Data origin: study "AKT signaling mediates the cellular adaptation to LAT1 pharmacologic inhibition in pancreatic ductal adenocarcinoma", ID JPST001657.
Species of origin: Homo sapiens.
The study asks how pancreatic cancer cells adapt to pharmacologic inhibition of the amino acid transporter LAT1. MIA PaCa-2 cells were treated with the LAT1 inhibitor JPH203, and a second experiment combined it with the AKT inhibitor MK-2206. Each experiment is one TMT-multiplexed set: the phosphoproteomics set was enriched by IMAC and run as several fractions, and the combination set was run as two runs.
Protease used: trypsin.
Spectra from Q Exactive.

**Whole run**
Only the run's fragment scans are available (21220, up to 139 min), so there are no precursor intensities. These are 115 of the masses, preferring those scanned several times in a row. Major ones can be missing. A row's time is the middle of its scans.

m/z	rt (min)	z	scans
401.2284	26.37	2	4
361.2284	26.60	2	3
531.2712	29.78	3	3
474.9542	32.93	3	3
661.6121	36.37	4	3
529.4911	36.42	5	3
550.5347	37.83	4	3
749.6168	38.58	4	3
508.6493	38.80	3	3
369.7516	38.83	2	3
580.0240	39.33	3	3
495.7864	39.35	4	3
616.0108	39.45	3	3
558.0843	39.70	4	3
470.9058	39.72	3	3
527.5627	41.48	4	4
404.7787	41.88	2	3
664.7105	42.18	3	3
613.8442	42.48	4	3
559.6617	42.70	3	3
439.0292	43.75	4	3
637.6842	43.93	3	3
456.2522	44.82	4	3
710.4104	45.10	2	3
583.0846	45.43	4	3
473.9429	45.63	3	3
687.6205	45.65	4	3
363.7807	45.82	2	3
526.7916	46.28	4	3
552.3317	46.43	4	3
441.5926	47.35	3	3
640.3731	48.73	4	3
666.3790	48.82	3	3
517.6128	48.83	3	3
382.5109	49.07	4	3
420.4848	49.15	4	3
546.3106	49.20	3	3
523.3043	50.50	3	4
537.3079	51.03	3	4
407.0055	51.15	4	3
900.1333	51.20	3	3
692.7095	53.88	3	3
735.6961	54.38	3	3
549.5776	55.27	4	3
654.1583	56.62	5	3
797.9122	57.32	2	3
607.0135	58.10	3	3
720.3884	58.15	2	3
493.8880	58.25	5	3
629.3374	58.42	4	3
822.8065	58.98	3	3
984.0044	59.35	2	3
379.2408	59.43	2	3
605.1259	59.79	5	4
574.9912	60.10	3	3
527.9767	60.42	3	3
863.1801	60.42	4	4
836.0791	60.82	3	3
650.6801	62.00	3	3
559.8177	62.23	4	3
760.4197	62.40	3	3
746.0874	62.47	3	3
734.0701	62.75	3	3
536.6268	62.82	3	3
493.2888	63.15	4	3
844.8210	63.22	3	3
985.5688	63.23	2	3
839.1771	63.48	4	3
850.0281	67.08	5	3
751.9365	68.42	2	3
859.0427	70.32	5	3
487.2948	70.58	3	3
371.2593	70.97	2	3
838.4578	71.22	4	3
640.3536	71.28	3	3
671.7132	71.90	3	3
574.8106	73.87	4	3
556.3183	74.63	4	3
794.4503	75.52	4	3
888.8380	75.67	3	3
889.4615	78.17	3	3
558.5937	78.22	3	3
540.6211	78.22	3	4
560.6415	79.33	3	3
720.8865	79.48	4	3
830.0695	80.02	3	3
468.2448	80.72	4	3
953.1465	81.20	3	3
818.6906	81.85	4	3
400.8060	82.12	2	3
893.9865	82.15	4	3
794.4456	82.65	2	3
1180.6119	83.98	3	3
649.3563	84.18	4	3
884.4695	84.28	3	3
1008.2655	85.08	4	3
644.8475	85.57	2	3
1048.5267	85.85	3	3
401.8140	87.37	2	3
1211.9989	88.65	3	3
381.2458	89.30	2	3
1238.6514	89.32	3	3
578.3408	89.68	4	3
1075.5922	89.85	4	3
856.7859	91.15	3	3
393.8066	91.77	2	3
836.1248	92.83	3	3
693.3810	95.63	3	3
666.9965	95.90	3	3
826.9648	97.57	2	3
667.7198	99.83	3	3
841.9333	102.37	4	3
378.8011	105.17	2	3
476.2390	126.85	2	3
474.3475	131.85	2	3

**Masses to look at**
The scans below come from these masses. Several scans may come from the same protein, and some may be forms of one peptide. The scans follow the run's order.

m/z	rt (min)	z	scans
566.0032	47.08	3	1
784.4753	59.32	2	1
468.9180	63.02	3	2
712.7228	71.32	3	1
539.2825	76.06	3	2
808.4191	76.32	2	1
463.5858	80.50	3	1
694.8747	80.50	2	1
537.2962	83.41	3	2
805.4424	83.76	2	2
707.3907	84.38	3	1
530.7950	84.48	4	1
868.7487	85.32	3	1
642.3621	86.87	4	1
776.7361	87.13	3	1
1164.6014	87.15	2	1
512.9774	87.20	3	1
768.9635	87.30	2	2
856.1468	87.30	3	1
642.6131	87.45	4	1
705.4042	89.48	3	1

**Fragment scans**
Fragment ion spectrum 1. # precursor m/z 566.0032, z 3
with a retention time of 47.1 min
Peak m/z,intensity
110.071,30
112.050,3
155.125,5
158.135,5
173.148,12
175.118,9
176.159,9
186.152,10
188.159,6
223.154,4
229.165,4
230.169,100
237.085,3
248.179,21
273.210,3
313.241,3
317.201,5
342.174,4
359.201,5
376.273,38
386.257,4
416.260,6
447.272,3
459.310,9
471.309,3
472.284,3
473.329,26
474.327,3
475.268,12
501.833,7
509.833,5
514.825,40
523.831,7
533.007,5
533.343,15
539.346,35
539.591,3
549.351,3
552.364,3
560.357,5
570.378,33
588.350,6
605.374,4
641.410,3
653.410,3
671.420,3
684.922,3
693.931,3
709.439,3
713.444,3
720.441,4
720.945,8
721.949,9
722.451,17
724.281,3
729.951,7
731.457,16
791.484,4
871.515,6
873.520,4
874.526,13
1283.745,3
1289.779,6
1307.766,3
Peptide call: (tmt)-SGTLK(tmt)T(ph)PPK(tmt) (strong, 90%)
Protein: Ligand-dependent nuclear receptor corepressor-like protein (LCORL, Q8N3X6)
Annotation: 230.169 (cleaved tag); 317.201 (b1); 376.273 (y1); 447.272 (a3); 473.329 (y2); 475.268 (b3); 514.825 (b6-H3PO4++); 533.343 (parent-H3PO4+++); 552.364 (y3-H2O); 560.357 (a4); 570.378 (y3); 588.350 (b4); 641.410 (y8-H3PO4++); 653.410 (y4-H3PO4)

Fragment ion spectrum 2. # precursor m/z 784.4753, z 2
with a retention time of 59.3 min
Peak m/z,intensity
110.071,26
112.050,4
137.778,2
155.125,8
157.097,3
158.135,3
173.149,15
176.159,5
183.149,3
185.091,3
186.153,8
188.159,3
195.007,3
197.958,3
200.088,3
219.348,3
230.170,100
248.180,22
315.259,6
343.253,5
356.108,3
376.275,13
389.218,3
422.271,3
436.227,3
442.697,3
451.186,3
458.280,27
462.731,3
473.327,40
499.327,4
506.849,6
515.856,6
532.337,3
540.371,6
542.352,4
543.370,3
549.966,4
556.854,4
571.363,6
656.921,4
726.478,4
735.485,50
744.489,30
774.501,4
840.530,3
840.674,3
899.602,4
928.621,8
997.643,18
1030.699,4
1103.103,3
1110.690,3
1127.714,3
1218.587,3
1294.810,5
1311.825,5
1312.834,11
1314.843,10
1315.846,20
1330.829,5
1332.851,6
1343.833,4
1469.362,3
Peptide call: (tmt)-LDLK(tmt)S(ph)PK(tmt) (very strong, 99%)
Protein: Protein AHNAK2 (AHNAK2, Q8IVF2)
Annotation: 230.170 (cleaved tag); 315.259 (a1); 343.253 (b1); 376.275 (y1); 458.280 (b2); 473.327 (y2); 499.327 (b5-H3PO4++); 506.849 (y5-H3PO4++); 542.352 (y3-H3PO4); 543.370 (a3); 571.363 (b3); 735.485 (parent-H3PO4++); 899.602 (y4-H3PO4); 928.621 (b4); 997.643 (b5-H3PO4); 1127.714 (y6-H3PO4)

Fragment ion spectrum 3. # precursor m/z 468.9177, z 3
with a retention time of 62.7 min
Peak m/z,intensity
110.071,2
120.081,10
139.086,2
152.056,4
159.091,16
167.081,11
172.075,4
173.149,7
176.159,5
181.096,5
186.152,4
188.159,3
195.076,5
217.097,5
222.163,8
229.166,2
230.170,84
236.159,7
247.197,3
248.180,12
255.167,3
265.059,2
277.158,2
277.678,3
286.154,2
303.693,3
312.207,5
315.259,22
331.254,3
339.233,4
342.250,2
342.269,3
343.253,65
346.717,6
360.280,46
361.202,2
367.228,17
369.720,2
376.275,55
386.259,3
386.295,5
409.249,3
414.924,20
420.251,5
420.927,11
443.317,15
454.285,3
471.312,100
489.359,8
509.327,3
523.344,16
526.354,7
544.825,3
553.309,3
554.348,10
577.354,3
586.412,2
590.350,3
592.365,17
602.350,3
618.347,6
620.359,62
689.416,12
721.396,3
Peptide call: (tmt)-LQM(ox)PS(ph)FK(tmt) (very strong, 99%)
Protein: Protein AHNAK2 (AHNAK2, Q8IVF2)
Annotation: 120.081 (imm. F); 230.170 (cleaved tag); 265.059 (int. PS(ph)); 315.259 (a1); 343.253 (b1); 376.275 (y1); 443.317 (a2); 454.285 (b2-NH3); 471.312 (b2); 523.344 (y2); 554.348 (b3-CH4SO); 590.350 (a3); 592.365 (y3-H3PO4); 618.347 (b3); 689.416 (y4-H3PO4)

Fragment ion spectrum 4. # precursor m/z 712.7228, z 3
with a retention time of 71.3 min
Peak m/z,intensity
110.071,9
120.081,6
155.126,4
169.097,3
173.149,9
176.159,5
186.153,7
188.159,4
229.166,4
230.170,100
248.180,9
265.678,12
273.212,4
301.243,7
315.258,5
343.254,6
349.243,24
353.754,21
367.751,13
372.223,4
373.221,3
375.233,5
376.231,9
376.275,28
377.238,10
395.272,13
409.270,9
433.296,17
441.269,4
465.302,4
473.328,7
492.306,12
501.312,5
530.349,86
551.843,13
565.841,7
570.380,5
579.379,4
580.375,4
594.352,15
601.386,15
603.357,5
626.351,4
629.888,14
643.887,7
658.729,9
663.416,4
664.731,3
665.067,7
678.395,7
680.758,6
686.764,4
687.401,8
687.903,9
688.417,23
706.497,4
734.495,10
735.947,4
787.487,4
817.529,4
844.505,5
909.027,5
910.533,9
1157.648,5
Peptide call: (tmt)-FK(tmt)M(ox)PS(ph)FGVSAPGK(tmt) (very strong, 99%)
Protein: Protein AHNAK2 (AHNAK2, Q8IVF2)
Annotation: 120.081 (imm. F); 230.170 (cleaved tag); 265.678 (y3++); 349.243 (a1); 367.751 (b2++); 376.275 (y1); 377.238 (b1); 433.296 (y2); 441.269 (b3++); 530.349 (y3); 601.386 (y4); 626.351 (b7-H3PO4++); 688.417 (y5); 706.497 (a2); 734.495 (b2); 787.487 (y6); 817.529 (b3-CH4SO); 844.505 (y7); 1157.648 (y10-H3PO4)

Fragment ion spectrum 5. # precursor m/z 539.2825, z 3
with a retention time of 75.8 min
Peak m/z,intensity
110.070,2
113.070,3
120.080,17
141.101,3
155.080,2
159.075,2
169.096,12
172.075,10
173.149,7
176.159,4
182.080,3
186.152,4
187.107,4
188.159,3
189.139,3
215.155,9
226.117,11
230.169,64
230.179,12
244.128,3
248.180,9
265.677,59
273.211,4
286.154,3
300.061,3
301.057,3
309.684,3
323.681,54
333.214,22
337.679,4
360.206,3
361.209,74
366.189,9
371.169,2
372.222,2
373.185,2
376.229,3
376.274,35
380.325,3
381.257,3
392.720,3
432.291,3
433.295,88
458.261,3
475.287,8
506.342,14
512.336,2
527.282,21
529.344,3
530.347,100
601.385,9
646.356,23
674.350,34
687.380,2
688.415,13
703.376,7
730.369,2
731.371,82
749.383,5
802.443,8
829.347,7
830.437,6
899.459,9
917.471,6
Relative to scan 4, this peptide measures about 520.32 Da lighter. Shared peaks include that scan's y1, y2, y3, y3++, y4 and y5.
Peptide call: (tmt)-MPS(ph)FGVSAPGK(tmt) (very strong, 99%)
Protein: Protein AHNAK2 (AHNAK2, Q8IVF2)
Annotation: 120.080 (imm. F); 141.101 (int. AP-CO); 155.080 (int. PG); 159.075 (int. SA); 169.096 (int. AP); 187.107 (int. VS); 226.117 (int. APG); 230.169 (cleaved tag); 244.128 (int. GVS); 265.677 (y3++); 333.214 (a1); 361.209 (b1); 376.274 (y1); 433.295 (y2); 458.261 (b2); 512.336 (y3-H2O); 527.282 (b3-H3PO4); 530.347 (y3); 601.385 (y4); 674.350 (b4-H3PO4); 688.415 (y5); 731.371 (b5-H3PO4); 829.347 (b5); 830.437 (b6-H3PO4); 917.471 (b7-H3PO4)

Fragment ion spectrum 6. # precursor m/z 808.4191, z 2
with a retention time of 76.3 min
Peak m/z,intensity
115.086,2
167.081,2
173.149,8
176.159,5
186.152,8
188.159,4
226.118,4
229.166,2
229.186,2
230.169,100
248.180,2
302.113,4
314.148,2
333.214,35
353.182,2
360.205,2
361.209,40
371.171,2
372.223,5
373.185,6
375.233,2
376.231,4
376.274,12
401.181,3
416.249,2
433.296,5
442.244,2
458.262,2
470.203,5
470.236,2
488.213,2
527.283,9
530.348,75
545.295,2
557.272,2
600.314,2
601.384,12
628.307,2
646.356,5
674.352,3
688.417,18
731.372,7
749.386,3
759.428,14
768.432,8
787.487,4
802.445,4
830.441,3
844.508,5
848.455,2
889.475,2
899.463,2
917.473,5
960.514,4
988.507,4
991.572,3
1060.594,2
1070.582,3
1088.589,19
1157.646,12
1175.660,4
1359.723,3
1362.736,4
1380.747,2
Same neutral mass as scan 5, at another charge. The peaks in common include that scan's b1, b2, y1, y2, y3, y4 and y5.
Peptide call: (tmt)-MPS(ph)FGVSAPGK(tmt) (very strong, 99%)
Protein: Protein AHNAK2 (AHNAK2, Q8IVF2)
Annotation: 226.118 (int. APG); 230.169 (cleaved tag); 333.214 (a1); 361.209 (b1); 376.274 (y1); 433.296 (y2); 458.262 (b2); 527.283 (b3-H3PO4); 530.348 (y3); 601.384 (y4); 674.352 (b4-H3PO4); 688.417 (y5); 731.372 (b5-H3PO4); 759.428 (parent-H3PO4++); 787.487 (y6); 830.441 (b6-H3PO4); 844.508 (y7); 917.473 (b7-H3PO4); 988.507 (b8-H3PO4); 991.572 (y8); 1060.594 (y9-H3PO4); 1157.646 (y10-H3PO4)

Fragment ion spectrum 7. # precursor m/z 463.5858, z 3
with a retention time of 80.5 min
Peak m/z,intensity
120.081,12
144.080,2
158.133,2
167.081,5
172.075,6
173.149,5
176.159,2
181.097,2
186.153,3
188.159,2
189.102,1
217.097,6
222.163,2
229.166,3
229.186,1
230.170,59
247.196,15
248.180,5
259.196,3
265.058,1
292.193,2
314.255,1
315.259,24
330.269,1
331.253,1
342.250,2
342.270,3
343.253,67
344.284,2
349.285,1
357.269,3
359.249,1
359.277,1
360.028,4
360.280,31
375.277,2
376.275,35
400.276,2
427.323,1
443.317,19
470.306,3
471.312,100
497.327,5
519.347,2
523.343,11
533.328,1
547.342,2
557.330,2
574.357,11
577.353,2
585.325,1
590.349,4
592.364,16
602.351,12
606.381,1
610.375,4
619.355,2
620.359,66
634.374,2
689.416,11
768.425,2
Relative to scan 3, this peptide measures about 16.00 Da lighter. Shared peaks include scan 3's b1, b2, y1 and y2. Moved by the same mass: scan 3's b3 to 602.351.
Peptide call: (tmt)-LQMPS(ph)FK(tmt) (very strong, 99%)
Protein: Protein AHNAK2 (AHNAK2, Q8IVF2)
Annotation: 120.081 (imm. F); 230.170 (cleaved tag); 265.058 (int. PS(ph)); 315.259 (a1); 343.253 (b1); 359.249 (y1-NH3); 376.275 (y1); 443.317 (a2); 471.312 (b2); 523.343 (y2); 574.357 (a3); 585.325 (b3-NH3); 592.364 (y3-H3PO4); 602.351 (b3); 689.416 (y4-H3PO4); 768.425 (b5-H3PO4)

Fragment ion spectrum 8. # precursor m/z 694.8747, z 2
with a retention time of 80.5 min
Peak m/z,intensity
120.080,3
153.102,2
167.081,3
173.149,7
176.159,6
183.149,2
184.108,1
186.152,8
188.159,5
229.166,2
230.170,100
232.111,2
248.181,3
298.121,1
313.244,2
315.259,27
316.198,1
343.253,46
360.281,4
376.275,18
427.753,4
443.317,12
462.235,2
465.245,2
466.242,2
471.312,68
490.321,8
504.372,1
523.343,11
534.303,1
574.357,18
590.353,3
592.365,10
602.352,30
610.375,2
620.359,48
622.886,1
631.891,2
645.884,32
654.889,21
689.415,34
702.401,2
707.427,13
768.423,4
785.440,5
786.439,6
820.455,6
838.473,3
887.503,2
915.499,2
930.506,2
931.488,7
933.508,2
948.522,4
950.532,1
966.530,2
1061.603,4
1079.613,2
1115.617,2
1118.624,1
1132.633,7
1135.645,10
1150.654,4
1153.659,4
Same neutral mass as scan 7, at another charge and at about the same time. The peaks in common include that scan's b1, b2, b3, y1 and y2.
Peptide call: (tmt)-LQMPS(ph)FK(tmt) (very strong, 99%)
Protein: Protein AHNAK2 (AHNAK2, Q8IVF2)
Annotation: 120.080 (imm. F); 230.170 (cleaved tag); 315.259 (a1); 343.253 (b1); 376.275 (y1); 443.317 (a2); 471.312 (b2); 523.343 (y2); 574.357 (a3); 592.365 (y3-H3PO4); 602.352 (b3); 645.884 (parent-H3PO4++); 689.415 (y4-H3PO4); 768.423 (b5-H3PO4); 820.455 (y5-H3PO4); 915.499 (b6-H3PO4); 948.522 (y6-H3PO4)

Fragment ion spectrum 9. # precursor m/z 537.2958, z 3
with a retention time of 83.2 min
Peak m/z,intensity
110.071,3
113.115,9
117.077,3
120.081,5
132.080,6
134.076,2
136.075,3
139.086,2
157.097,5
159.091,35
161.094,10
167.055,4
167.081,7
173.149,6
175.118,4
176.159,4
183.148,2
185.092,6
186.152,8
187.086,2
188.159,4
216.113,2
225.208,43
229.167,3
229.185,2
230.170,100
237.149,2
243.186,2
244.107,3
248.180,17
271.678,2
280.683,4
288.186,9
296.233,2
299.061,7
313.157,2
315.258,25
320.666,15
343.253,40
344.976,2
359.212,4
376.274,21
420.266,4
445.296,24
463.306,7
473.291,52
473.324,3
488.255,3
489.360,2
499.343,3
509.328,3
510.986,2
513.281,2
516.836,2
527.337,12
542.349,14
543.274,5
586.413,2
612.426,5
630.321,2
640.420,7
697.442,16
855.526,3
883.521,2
Peptide call: (tmt)-IPSLGWSPS(ph)K(tmt) (strong, 85%); or (tmt)-IPSLGWS(ph)PSK(tmt) (very weak, 10%)
The site of the modification is ambiguous.
Protein: Protein AHNAK2 (AHNAK2, Q8IVF2)
Annotation (top candidate): 159.091 (imm. W); 230.170 (cleaved tag); 271.678 (y3-H3PO4++); 315.258 (a1); 320.666 (y3++); 343.253 (b1); 376.274 (y1); 445.296 (y2-H3PO4); 499.343 (a3); 509.328 (b3-H2O); 527.337 (b3); 542.349 (y3-H3PO4); 543.274 (y2); 612.426 (a4); 640.420 (b4); 697.442 (b5); 855.526 (a6); 883.521 (b6)

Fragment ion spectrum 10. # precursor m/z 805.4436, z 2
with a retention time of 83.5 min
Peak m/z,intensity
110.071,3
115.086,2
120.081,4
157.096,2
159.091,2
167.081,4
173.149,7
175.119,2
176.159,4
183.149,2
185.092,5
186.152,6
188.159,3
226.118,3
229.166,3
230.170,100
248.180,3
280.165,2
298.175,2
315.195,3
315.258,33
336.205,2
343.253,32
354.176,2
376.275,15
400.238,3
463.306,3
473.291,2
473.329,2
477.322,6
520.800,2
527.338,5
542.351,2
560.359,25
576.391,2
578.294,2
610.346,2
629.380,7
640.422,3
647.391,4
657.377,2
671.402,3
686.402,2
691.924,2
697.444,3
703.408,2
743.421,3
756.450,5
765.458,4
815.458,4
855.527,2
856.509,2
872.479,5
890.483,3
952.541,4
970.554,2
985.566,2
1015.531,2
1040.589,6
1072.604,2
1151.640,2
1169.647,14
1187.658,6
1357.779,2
Same neutral mass as scan 9, at another charge and at about the same time. A modification may sit on another residue here, which would move the fragments between the two sites. Recurring here: scan 9's b1, b3, b4, b5 and y1.
Peptide call: (tmt)-IPSLGWS(ph)PSK(tmt) (very strong, 99%)
Protein: Protein AHNAK2 (AHNAK2, Q8IVF2)
Annotation: 157.096 (int. PS-CO); 159.091 (imm. W); 167.081 (int. PS-H2O); 185.092 (int. PS); 230.170 (cleaved tag); 280.165 (int. PSL-H2O); 298.175 (int. PSL); 315.258 (a1); 343.253 (b1); 376.275 (y1); 463.306 (y2); 527.338 (b3); 542.351 (y3-H2O); 560.359 (y3); 629.380 (y4-H3PO4); 640.422 (b4); 697.444 (b5); 756.450 (parent-H3PO4++); 815.458 (y5-H3PO4); 872.479 (y6-H3PO4); 952.541 (b7-H3PO4); 985.566 (y7-H3PO4); 1072.604 (y8-H3PO4); 1169.647 (y9-H3PO4)

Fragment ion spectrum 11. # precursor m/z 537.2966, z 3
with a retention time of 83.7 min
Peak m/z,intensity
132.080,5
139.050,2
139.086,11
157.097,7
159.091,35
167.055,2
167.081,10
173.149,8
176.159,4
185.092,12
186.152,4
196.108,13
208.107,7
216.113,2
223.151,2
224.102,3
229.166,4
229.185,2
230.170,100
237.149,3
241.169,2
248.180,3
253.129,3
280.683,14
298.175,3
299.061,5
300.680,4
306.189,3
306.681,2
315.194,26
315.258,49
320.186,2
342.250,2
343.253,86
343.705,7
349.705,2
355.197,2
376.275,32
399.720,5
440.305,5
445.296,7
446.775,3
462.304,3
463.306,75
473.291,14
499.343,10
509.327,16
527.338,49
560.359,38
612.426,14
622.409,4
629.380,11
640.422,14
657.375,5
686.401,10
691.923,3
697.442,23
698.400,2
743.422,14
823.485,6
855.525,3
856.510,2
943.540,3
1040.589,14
Same precursor as scan 9. A modification may sit on another residue here, which would move the fragments between the two sites. The peaks in common include scan 9's b1, b3, b4, b5 and y1.
Peptide call: (tmt)-IPSLGWS(ph)PSK(tmt) (very strong, 99%)
Protein: Protein AHNAK2 (AHNAK2, Q8IVF2)
Annotation: 157.097 (int. PS-CO); 159.091 (imm. W); 167.081 (int. PS-H2O); 185.092 (int. PS); 223.151 (y2-H2O++); 230.170 (cleaved tag); 280.683 (y3++); 298.175 (int. PSL); 315.194 (y4-H3PO4++); 315.258 (a1); 343.253 (b1); 355.197 (int. PSLG); 376.275 (y1); 440.305 (b2); 445.296 (y2-H2O); 463.306 (y2); 499.343 (a3); 509.327 (b3-H2O); 527.338 (b3); 560.359 (y3); 612.426 (a4); 622.409 (b4-H2O); 629.380 (y4-H3PO4); 640.422 (b4); 697.442 (b5)

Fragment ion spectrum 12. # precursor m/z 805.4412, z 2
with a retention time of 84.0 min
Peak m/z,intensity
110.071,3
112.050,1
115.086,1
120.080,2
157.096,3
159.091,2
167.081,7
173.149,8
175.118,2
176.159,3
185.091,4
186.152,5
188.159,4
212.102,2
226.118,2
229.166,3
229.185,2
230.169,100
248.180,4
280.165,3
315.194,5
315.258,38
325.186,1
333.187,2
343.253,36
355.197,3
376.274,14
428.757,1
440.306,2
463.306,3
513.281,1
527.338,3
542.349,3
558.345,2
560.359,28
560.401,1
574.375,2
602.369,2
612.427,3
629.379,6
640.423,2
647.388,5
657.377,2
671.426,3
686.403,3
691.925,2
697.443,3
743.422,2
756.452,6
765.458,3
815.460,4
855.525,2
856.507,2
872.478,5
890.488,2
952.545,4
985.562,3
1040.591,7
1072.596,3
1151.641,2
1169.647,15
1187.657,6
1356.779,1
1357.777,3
The same neutral mass as scan 11, at another charge and at about the same time. The peaks in common include that scan's b1, b2, b3, b4, b5, y1, y2 and y3.
Peptide call: (tmt)-IPSLGWS(ph)PSK(tmt) (very strong, 99%)
Protein: Protein AHNAK2 (AHNAK2, Q8IVF2)
Annotation: 157.096 (int. PS-CO); 159.091 (imm. W); 167.081 (int. PS-H2O); 185.091 (int. PS); 230.169 (cleaved tag); 315.258 (a1); 343.253 (b1); 355.197 (int. PSLG); 376.274 (y1); 440.306 (b2); 463.306 (y2); 527.338 (b3); 542.349 (y3-H2O); 560.359 (y3); 612.427 (a4); 629.379 (y4-H3PO4); 640.423 (b4); 697.443 (b5); 756.452 (parent-H3PO4++); 815.460 (y5-H3PO4); 872.478 (y6-H3PO4); 952.545 (b7-H3PO4); 985.562 (y7-H3PO4); 1072.596 (y8-H3PO4); 1169.647 (y9-H3PO4)

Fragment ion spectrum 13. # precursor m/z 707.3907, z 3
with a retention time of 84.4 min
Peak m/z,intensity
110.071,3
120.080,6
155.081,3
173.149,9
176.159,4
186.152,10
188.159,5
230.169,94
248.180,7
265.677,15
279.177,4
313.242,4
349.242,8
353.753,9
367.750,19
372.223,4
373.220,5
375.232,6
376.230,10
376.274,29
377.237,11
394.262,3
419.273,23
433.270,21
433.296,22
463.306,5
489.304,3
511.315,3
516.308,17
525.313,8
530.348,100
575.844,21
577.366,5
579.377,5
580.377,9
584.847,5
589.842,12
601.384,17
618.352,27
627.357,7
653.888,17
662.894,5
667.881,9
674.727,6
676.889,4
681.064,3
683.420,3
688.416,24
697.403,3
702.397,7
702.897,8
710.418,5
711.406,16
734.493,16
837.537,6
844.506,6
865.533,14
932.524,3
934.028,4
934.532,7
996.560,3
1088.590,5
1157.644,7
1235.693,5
Compared with scan 4, this peptide measures about 16.00 Da lighter. The peaks in common include that scan's b2++, y1, y2, y3, y3++, y4, y5 and y7. Shifted by that mass, divided by the ion's charge: that scan's b3++ to 433.270.
Peptide call: (tmt)-FK(tmt)MPS(ph)FGVSAPGK(tmt) (very strong, 99%)
Protein: Protein AHNAK2 (AHNAK2, Q8IVF2)
Annotation: 120.080 (imm. F); 155.081 (int. PG); 230.169 (cleaved tag); 265.677 (y3++); 349.242 (a1); 367.750 (b2++); 376.274 (y1); 377.237 (b1); 433.270 (b3++); 433.296 (y2); 489.304 (int. K(tmt)M); 516.308 (b5-H3PO4++); 530.348 (y3); 589.842 (b6-H3PO4++); 601.384 (y4); 618.352 (b7-H3PO4++); 667.881 (b8-H3PO4++); 674.727 (parent-H3PO4+++); 688.416 (y5); 711.406 (b9-H3PO4++); 734.493 (b2); 837.537 (a3); 844.506 (y7); 865.533 (b3); 1157.644 (y10-H3PO4); 1235.693 (b7-H3PO4)

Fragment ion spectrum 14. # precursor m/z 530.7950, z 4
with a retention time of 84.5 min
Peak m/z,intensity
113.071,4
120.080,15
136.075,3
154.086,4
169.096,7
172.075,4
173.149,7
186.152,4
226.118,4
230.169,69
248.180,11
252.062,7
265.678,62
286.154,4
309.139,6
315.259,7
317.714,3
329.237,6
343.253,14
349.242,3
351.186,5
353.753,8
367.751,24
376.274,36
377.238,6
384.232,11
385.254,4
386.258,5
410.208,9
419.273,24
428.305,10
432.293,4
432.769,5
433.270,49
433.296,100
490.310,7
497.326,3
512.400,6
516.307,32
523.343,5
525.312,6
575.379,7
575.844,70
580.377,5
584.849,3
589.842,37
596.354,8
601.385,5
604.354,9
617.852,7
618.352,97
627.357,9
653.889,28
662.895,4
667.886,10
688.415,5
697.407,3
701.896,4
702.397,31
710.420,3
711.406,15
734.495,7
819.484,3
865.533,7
The same neutral mass as scan 13, in a different charge state and at about the same time. Recurring here: that scan's b2++, b3, b3++, y1, y2, y3++, y4 and y5.
Peptide call: (tmt)-FK(tmt)MPS(ph)FGVSAPGK(tmt) (very strong, 99%)
Protein: Protein AHNAK2 (AHNAK2, Q8IVF2)
Annotation: 120.080 (imm. F); 169.096 (int. AP); 226.118 (int. APG); 230.169 (cleaved tag); 265.678 (y3++); 349.242 (a1); 367.751 (b2++); 376.274 (y1); 377.238 (b1); 433.270 (b3++); 433.296 (y2); 516.307 (b5-H3PO4++); 589.842 (b6-H3PO4++); 601.385 (y4); 618.352 (b7-H3PO4++); 667.886 (b8-H3PO4++); 688.415 (y5); 711.406 (b9-H3PO4++); 734.495 (b2); 865.533 (b3)

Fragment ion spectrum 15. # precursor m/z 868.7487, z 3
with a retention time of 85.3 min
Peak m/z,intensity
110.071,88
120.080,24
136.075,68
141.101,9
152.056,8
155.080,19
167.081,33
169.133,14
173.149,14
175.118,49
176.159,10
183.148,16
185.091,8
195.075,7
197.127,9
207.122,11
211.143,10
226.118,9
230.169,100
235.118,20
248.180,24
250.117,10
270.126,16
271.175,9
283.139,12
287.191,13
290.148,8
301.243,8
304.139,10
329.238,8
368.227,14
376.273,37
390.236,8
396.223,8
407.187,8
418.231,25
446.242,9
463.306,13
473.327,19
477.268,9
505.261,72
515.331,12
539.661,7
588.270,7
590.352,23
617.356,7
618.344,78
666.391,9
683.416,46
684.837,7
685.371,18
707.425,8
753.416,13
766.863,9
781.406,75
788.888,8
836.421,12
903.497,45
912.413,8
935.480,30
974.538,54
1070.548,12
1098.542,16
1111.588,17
Peptide call: (tmt)-GMSIYPGYMS(ph)PHAGYPAGGLLR (very strong, 99%)
Protein: Helicase ARIP4 (RAD54L2, Q9Y4B4)
Annotation: 110.071 (imm. H); 136.075 (imm. Y); 155.080 (int. PG); 175.118 (y1); 207.122 (int. PH-CO); 226.118 (int. PAG); 230.169 (cleaved tag); 235.118 (int. PH); 271.175 (y2-NH3); 283.139 (int. PAGG); 287.191 (b1); 390.236 (a2); 396.223 (int. PAGGL); 418.231 (b2); 477.268 (a3); 505.261 (b3); 515.331 (y5); 590.352 (a4); 618.344 (b4); 666.391 (y7-NH3); 683.416 (y7); 753.416 (a5); 766.863 (b12-H3PO4++); 781.406 (b5); 903.497 (y9); 912.413 (y17++); 935.480 (b7); 974.538 (y10); 1070.548 (a8); 1098.542 (b8); 1111.588 (y11)

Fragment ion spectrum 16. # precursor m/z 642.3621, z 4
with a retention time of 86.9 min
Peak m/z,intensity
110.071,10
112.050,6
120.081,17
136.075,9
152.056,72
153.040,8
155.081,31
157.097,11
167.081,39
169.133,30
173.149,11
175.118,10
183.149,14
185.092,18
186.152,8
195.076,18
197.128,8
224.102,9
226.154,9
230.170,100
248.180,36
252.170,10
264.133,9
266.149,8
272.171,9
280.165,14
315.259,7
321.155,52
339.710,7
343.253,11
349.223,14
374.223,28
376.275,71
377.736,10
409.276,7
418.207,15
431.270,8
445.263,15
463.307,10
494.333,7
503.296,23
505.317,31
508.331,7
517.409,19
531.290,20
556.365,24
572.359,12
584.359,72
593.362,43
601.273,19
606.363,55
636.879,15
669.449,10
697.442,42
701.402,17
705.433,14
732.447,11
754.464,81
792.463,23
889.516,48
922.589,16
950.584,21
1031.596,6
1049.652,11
Peptide call: (tmt)-GSPLLGPVVPGPS(ph)PIPSVTEK(tmt) (very strong, 99%)
Protein: Centromere protein F (CENPF, P49454)
Annotation: 230.170 (cleaved tag); 374.223 (b2); 376.275 (y1); 445.263 (y6++); 505.317 (y2); 556.365 (a4); 584.359 (b4); 606.363 (y3); 669.449 (a5); 697.442 (b5); 705.433 (y4); 754.464 (b6); 792.463 (y5); 889.516 (y6); 922.589 (a8); 950.584 (b8); 1049.652 (b9)

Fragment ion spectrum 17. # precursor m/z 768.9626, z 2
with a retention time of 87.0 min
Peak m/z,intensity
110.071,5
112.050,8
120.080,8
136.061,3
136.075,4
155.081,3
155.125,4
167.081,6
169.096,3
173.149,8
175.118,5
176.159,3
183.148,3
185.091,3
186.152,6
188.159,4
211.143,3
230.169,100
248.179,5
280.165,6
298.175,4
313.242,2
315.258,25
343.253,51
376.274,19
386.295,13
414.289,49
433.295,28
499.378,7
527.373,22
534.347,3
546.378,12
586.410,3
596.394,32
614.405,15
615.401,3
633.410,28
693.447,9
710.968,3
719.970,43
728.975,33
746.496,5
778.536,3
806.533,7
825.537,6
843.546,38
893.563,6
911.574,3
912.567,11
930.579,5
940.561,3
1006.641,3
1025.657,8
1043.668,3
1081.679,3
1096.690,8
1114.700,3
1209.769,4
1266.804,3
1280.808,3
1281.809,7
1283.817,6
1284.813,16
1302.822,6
Peptide call: (tmt)-LALS(ph)PLSLGK(tmt) (very strong, 99%)
Protein: Centromere protein F (CENPF, P49454)
Annotation: 183.148 (int. PL-CO); 211.143 (int. PL); 230.169 (cleaved tag); 280.165 (int. PLS-H2O); 298.175 (int. PLS); 315.258 (a1); 343.253 (b1); 376.274 (y1); 386.295 (a2); 414.289 (b2); 433.295 (y2); 499.378 (a3); 527.373 (b3); 546.378 (y3); 596.394 (b4-H3PO4); 615.401 (y4-H2O); 633.410 (y4); 693.447 (b5-H3PO4); 719.970 (parent-H3PO4++); 746.496 (y5); 806.533 (b6-H3PO4); 825.537 (y6-H2O); 843.546 (y6); 893.563 (b7-H3PO4); 912.567 (y7-H3PO4); 1006.641 (b8-H3PO4); 1025.657 (y8-H3PO4); 1096.690 (y9-H3PO4)

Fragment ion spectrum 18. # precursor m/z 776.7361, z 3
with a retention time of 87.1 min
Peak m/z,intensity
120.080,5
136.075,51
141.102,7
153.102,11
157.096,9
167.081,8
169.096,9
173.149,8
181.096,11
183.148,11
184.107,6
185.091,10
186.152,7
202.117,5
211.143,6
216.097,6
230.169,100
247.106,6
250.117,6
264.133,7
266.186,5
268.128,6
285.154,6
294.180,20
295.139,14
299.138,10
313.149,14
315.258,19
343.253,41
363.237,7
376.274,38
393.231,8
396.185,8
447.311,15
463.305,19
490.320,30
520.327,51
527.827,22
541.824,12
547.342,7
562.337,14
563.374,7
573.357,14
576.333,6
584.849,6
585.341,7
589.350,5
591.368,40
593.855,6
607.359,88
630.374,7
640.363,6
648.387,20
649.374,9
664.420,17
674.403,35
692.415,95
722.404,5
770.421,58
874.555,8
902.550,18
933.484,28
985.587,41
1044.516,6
Peptide call: (tmt)-IFTTPLT(ph)PSQYYSGSK(tmt) (very strong, 98%)
Protein: Centromere protein F (CENPF, P49454)
Annotation: 120.080 (imm. F); 136.075 (imm. Y); 157.096 (int. PS-CO); 167.081 (int. PS-H2O); 183.148 (int. PL-CO); 185.091 (int. PS); 211.143 (int. PL); 216.097 (int. SQ); 230.169 (cleaved tag); 295.139 (int. PSQ-H2O); 313.149 (int. PSQ); 315.258 (a1); 343.253 (b1); 376.274 (y1); 463.305 (y2); 490.320 (b2); 520.327 (y3); 563.374 (a3); 573.357 (b3-H2O); 589.350 (y4-H2O); 591.368 (b3); 607.359 (y4); 664.420 (a4); 674.403 (b4-H2O); 692.415 (b4); 770.421 (y5); 874.555 (a6); 902.550 (b6); 933.484 (y6); 985.587 (b7-H3PO4); 1044.516 (y7-NH3)

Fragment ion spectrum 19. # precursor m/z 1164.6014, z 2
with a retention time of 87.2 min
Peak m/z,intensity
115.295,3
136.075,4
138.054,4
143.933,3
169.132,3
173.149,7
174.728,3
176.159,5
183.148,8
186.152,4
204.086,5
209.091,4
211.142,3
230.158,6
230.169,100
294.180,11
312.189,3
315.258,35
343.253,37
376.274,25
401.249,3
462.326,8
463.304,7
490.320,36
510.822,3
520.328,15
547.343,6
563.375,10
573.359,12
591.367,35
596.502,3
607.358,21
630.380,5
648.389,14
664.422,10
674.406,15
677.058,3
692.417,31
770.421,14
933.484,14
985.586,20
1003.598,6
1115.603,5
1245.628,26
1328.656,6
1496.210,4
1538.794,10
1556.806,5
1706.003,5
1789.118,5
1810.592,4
The same neutral mass as scan 18, at another charge and at about the same time. Recurring here: scan 18's b3, b4, y1, y2, y3, y4, y5 and y6.
Peptide call: (tmt)-IFTTPLT(ph)PSQYYSGSK(tmt) (strong, 90%); or (tmt)-IFTTPLTPS(ph)QYYSGSK(tmt) (very weak, 5%)
The site of the modification is ambiguous.
Protein: Centromere protein F (CENPF, P49454)
Annotation (top candidate): 136.075 (imm. Y); 183.148 (int. PL-CO); 211.142 (int. PL); 230.169 (cleaved tag); 294.180 (int. TPL-H2O); 312.189 (int. TPL); 315.258 (a1); 343.253 (b1); 376.274 (y1); 462.326 (a2); 463.304 (y2); 490.320 (b2); 520.328 (y3); 563.375 (a3); 573.359 (b3-H2O); 591.367 (b3); 607.358 (y4); 664.422 (a4); 674.406 (b4-H2O); 692.417 (b4); 770.421 (y5); 933.484 (y6); 985.586 (b7-H3PO4); 1115.603 (parent-H3PO4++); 1245.628 (y9); 1328.656 (y10-H3PO4); 1538.794 (y12-H3PO4)

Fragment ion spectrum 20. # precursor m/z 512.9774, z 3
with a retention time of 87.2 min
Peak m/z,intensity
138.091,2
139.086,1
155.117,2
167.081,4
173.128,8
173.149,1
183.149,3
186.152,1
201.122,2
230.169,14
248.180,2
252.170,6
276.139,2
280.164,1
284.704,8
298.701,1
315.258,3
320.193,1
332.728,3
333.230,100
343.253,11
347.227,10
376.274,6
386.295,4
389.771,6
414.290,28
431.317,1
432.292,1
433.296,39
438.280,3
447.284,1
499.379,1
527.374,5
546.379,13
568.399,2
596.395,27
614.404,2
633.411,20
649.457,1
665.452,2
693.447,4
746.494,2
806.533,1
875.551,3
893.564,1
Same neutral mass as scan 17, at another charge and at about the same time. Recurring here: that scan's b1, b2, b3, y1, y2, y3, y4 and y5.
Peptide call: (tmt)-LALS(ph)PLSLGK(tmt) (very strong, 99%)
Protein: Centromere protein F (CENPF, P49454)
Annotation: 173.128 (int. LS-CO); 201.122 (int. LS); 230.169 (cleaved tag); 315.258 (a1); 343.253 (b1); 376.274 (y1); 386.295 (a2); 414.290 (b2); 433.296 (y2); 499.379 (a3); 527.374 (b3); 546.379 (y3); 596.395 (b4-H3PO4); 633.411 (y4); 693.447 (b5-H3PO4); 746.494 (y5); 806.533 (b6-H3PO4); 893.564 (b7-H3PO4)

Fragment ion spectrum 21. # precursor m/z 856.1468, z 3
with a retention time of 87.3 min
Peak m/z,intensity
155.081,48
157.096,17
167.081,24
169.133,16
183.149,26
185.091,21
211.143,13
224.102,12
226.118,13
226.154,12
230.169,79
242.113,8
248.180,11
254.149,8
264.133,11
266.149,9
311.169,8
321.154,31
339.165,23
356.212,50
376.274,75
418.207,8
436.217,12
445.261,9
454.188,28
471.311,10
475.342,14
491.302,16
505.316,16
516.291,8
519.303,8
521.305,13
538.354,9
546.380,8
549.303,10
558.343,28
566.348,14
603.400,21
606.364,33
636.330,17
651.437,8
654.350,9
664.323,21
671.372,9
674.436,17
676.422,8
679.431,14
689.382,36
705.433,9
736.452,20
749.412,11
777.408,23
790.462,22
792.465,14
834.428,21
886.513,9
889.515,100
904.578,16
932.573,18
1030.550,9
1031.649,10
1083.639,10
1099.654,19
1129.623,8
The same neutral mass as scan 16, in a different charge state and at about the same time. A modification may sit on another residue here, which would move the fragments between the two sites. The peaks in common include that scan's y1, y2, y3, y4, y5, y6 and y6++.
Peptide call: (tmt)-GS(ph)PLLGPVVPGPSPIPSVTEK(tmt) (very strong, 99%)
Protein: Centromere protein F (CENPF, P49454)
Annotation: 155.081 (int. GP); 157.096 (int. PS-CO); 167.081 (int. PS-H2O); 183.149 (int. PL-CO); 185.091 (int. PS); 211.143 (int. PL); 224.102 (int. GPS-H2O); 230.169 (cleaved tag); 242.113 (int. GPS); 254.149 (int. GPV); 339.165 (int. PGPS); 356.212 (b2-H3PO4); 376.274 (y1); 436.217 (int. PGPSP); 445.261 (y6++); 454.188 (b2); 505.316 (y2); 549.303 (int. PGPSPI); 566.348 (b4-H3PO4); 606.364 (y3); 636.330 (a4); 664.323 (b4); 679.431 (b5-H3PO4); 705.433 (y4); 736.452 (b6-H3PO4); 749.412 (a5); 777.408 (b5); 792.465 (y5); 834.428 (b6); 886.513 (y16-H2O++); 889.515 (y6); 932.573 (b8-H3PO4); 1030.550 (b8); 1031.649 (b9-H3PO4); 1099.654 (y8); 1129.623 (b9)

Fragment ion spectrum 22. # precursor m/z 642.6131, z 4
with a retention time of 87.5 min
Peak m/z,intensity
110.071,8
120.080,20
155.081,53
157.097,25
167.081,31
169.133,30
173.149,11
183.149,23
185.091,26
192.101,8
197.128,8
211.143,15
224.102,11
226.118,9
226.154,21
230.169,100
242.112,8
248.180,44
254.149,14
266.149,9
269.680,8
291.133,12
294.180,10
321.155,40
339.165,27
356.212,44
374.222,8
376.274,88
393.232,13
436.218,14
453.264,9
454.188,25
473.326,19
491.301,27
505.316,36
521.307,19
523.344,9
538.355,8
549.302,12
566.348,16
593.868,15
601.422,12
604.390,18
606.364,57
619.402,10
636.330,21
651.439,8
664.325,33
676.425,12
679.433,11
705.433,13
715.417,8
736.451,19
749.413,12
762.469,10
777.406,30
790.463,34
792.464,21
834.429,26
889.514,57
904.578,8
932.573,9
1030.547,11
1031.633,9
Peptide call: (tmt)-GS(ph)PLLGPVVPGPSPIPSVTEK(tmt) via the M+1 peak (very strong, 99%)
Protein: Centromere protein F (CENPF, P49454)
Annotation: 224.102 (int. GPS-H2O); 230.169 (cleaved tag); 242.112 (int. GPS); 254.149 (int. GPV); 339.165 (int. PGPS); 356.212 (b2-H3PO4); 376.274 (y1); 436.218 (int. PGPSP); 453.264 (b3-H3PO4); 454.188 (b2); 505.316 (y2); 549.302 (int. PGPSPI); 566.348 (b4-H3PO4); 606.364 (y3); 636.330 (a4); 664.325 (b4); 679.433 (b5-H3PO4); 705.433 (y4); 736.451 (b6-H3PO4); 749.413 (a5); 777.406 (b5); 792.464 (y5); 834.429 (b6); 889.514 (y6); 932.573 (b8-H3PO4); 1030.547 (b8); 1031.633 (b9-H3PO4)

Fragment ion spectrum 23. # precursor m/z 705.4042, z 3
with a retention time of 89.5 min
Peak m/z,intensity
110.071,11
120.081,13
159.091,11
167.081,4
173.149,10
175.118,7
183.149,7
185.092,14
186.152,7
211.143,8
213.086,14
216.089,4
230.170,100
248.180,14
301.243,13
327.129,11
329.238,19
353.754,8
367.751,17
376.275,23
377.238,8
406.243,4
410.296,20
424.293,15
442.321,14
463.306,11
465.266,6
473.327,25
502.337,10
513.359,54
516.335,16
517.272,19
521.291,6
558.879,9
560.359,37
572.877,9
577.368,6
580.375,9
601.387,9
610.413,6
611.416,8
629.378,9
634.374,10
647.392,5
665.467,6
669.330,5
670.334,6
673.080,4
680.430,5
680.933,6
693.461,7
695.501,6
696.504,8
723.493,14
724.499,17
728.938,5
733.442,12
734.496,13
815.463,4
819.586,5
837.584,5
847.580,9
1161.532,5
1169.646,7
Against scan 10, this peptide measures about 504.32 Da heavier. The peaks in common include scan 10's y1, y2 and y3. Shifted by that mass: that scan's b1 to 847.580 (b3 here).
Peptide call: (tmt)-FK(tmt)IPSLGWS(ph)PSK(tmt) (very strong, 99%)
Protein: Protein AHNAK2 (AHNAK2, Q8IVF2)
Annotation: 120.081 (imm. F); 159.091 (imm. W); 230.170 (cleaved tag); 367.751 (b2++); 376.275 (y1); 377.238 (b1); 424.293 (b3++); 463.306 (y2); 516.335 (b5++); 560.359 (y3); 572.877 (b6++); 601.387 (b7++); 629.378 (y4-H3PO4); 728.938 (b9-H3PO4++); 734.496 (b2); 815.463 (y5-H3PO4); 819.586 (a3); 847.580 (b3); 1169.646 (y9-H3PO4)

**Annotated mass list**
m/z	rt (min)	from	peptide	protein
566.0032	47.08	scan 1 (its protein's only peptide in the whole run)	(tmt)-SGTLK(tmt)T(ph)PPK(tmt)	LCORL (rests on one peptide)
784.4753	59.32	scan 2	(tmt)-LDLK(tmt)S(ph)PK(tmt)	AHNAK2
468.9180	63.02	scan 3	(tmt)-LQM(ox)PS(ph)FK(tmt)	AHNAK2
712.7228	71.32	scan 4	(tmt)-FK(tmt)M(ox)PS(ph)FGVSAPGK(tmt)	AHNAK2
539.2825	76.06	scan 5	(tmt)-MPS(ph)FGVSAPGK(tmt)	AHNAK2
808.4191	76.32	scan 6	(tmt)-MPS(ph)FGVSAPGK(tmt)	AHNAK2
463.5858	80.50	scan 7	(tmt)-LQMPS(ph)FK(tmt)	AHNAK2
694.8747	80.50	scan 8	(tmt)-LQMPS(ph)FK(tmt)	AHNAK2
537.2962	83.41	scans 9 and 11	(tmt)-IPSLGWS(ph)PSK(tmt)	AHNAK2
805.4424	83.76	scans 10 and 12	(tmt)-IPSLGWS(ph)PSK(tmt)	AHNAK2
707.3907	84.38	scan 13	(tmt)-FK(tmt)MPS(ph)FGVSAPGK(tmt)	AHNAK2
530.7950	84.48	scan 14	(tmt)-FK(tmt)MPS(ph)FGVSAPGK(tmt)	AHNAK2
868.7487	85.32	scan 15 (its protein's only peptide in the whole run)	(tmt)-GMSIYPGYMS(ph)PHAGYPAGGLLR	RAD54L2 (rests on one peptide)
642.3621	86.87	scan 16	(tmt)-GSPLLGPVVPGPS(ph)PIPSVTEK(tmt)	CENPF
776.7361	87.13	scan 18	(tmt)-IFTTPLT(ph)PSQYYSGSK(tmt)	CENPF
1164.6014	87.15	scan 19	(tmt)-IFTTPLT(ph)PSQYYSGSK(tmt) (site uncertain)	CENPF
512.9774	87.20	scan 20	(tmt)-LALS(ph)PLSLGK(tmt)	CENPF
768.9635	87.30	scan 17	(tmt)-LALS(ph)PLSLGK(tmt)	CENPF
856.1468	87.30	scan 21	(tmt)-GS(ph)PLLGPVVPGPSPIPSVTEK(tmt)	CENPF
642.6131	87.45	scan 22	(tmt)-GS(ph)PLLGPVVPGPSPIPSVTEK(tmt) via the M+1 peak	CENPF
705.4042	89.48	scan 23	(tmt)-FK(tmt)IPSLGWS(ph)PSK(tmt)	AHNAK2

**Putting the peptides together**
- Scans 2, 3, 4, 5, 6, 7, 8, 9, 10, 11, 12, 13, 14 and 23: 6 peptides of Protein AHNAK2 (AHNAK2, Q8IVF2). These scans cover residues 585-596, 838-850, 1108-1114 and 1414-1420 of its 5795 residues.
- Scans 16, 17, 18, 19, 20, 21 and 22: 3 peptides of Centromere protein F (CENPF, P49454). These scans cover residues 148-163, 2899-2919 and 3020-3029 of its 3114 residues.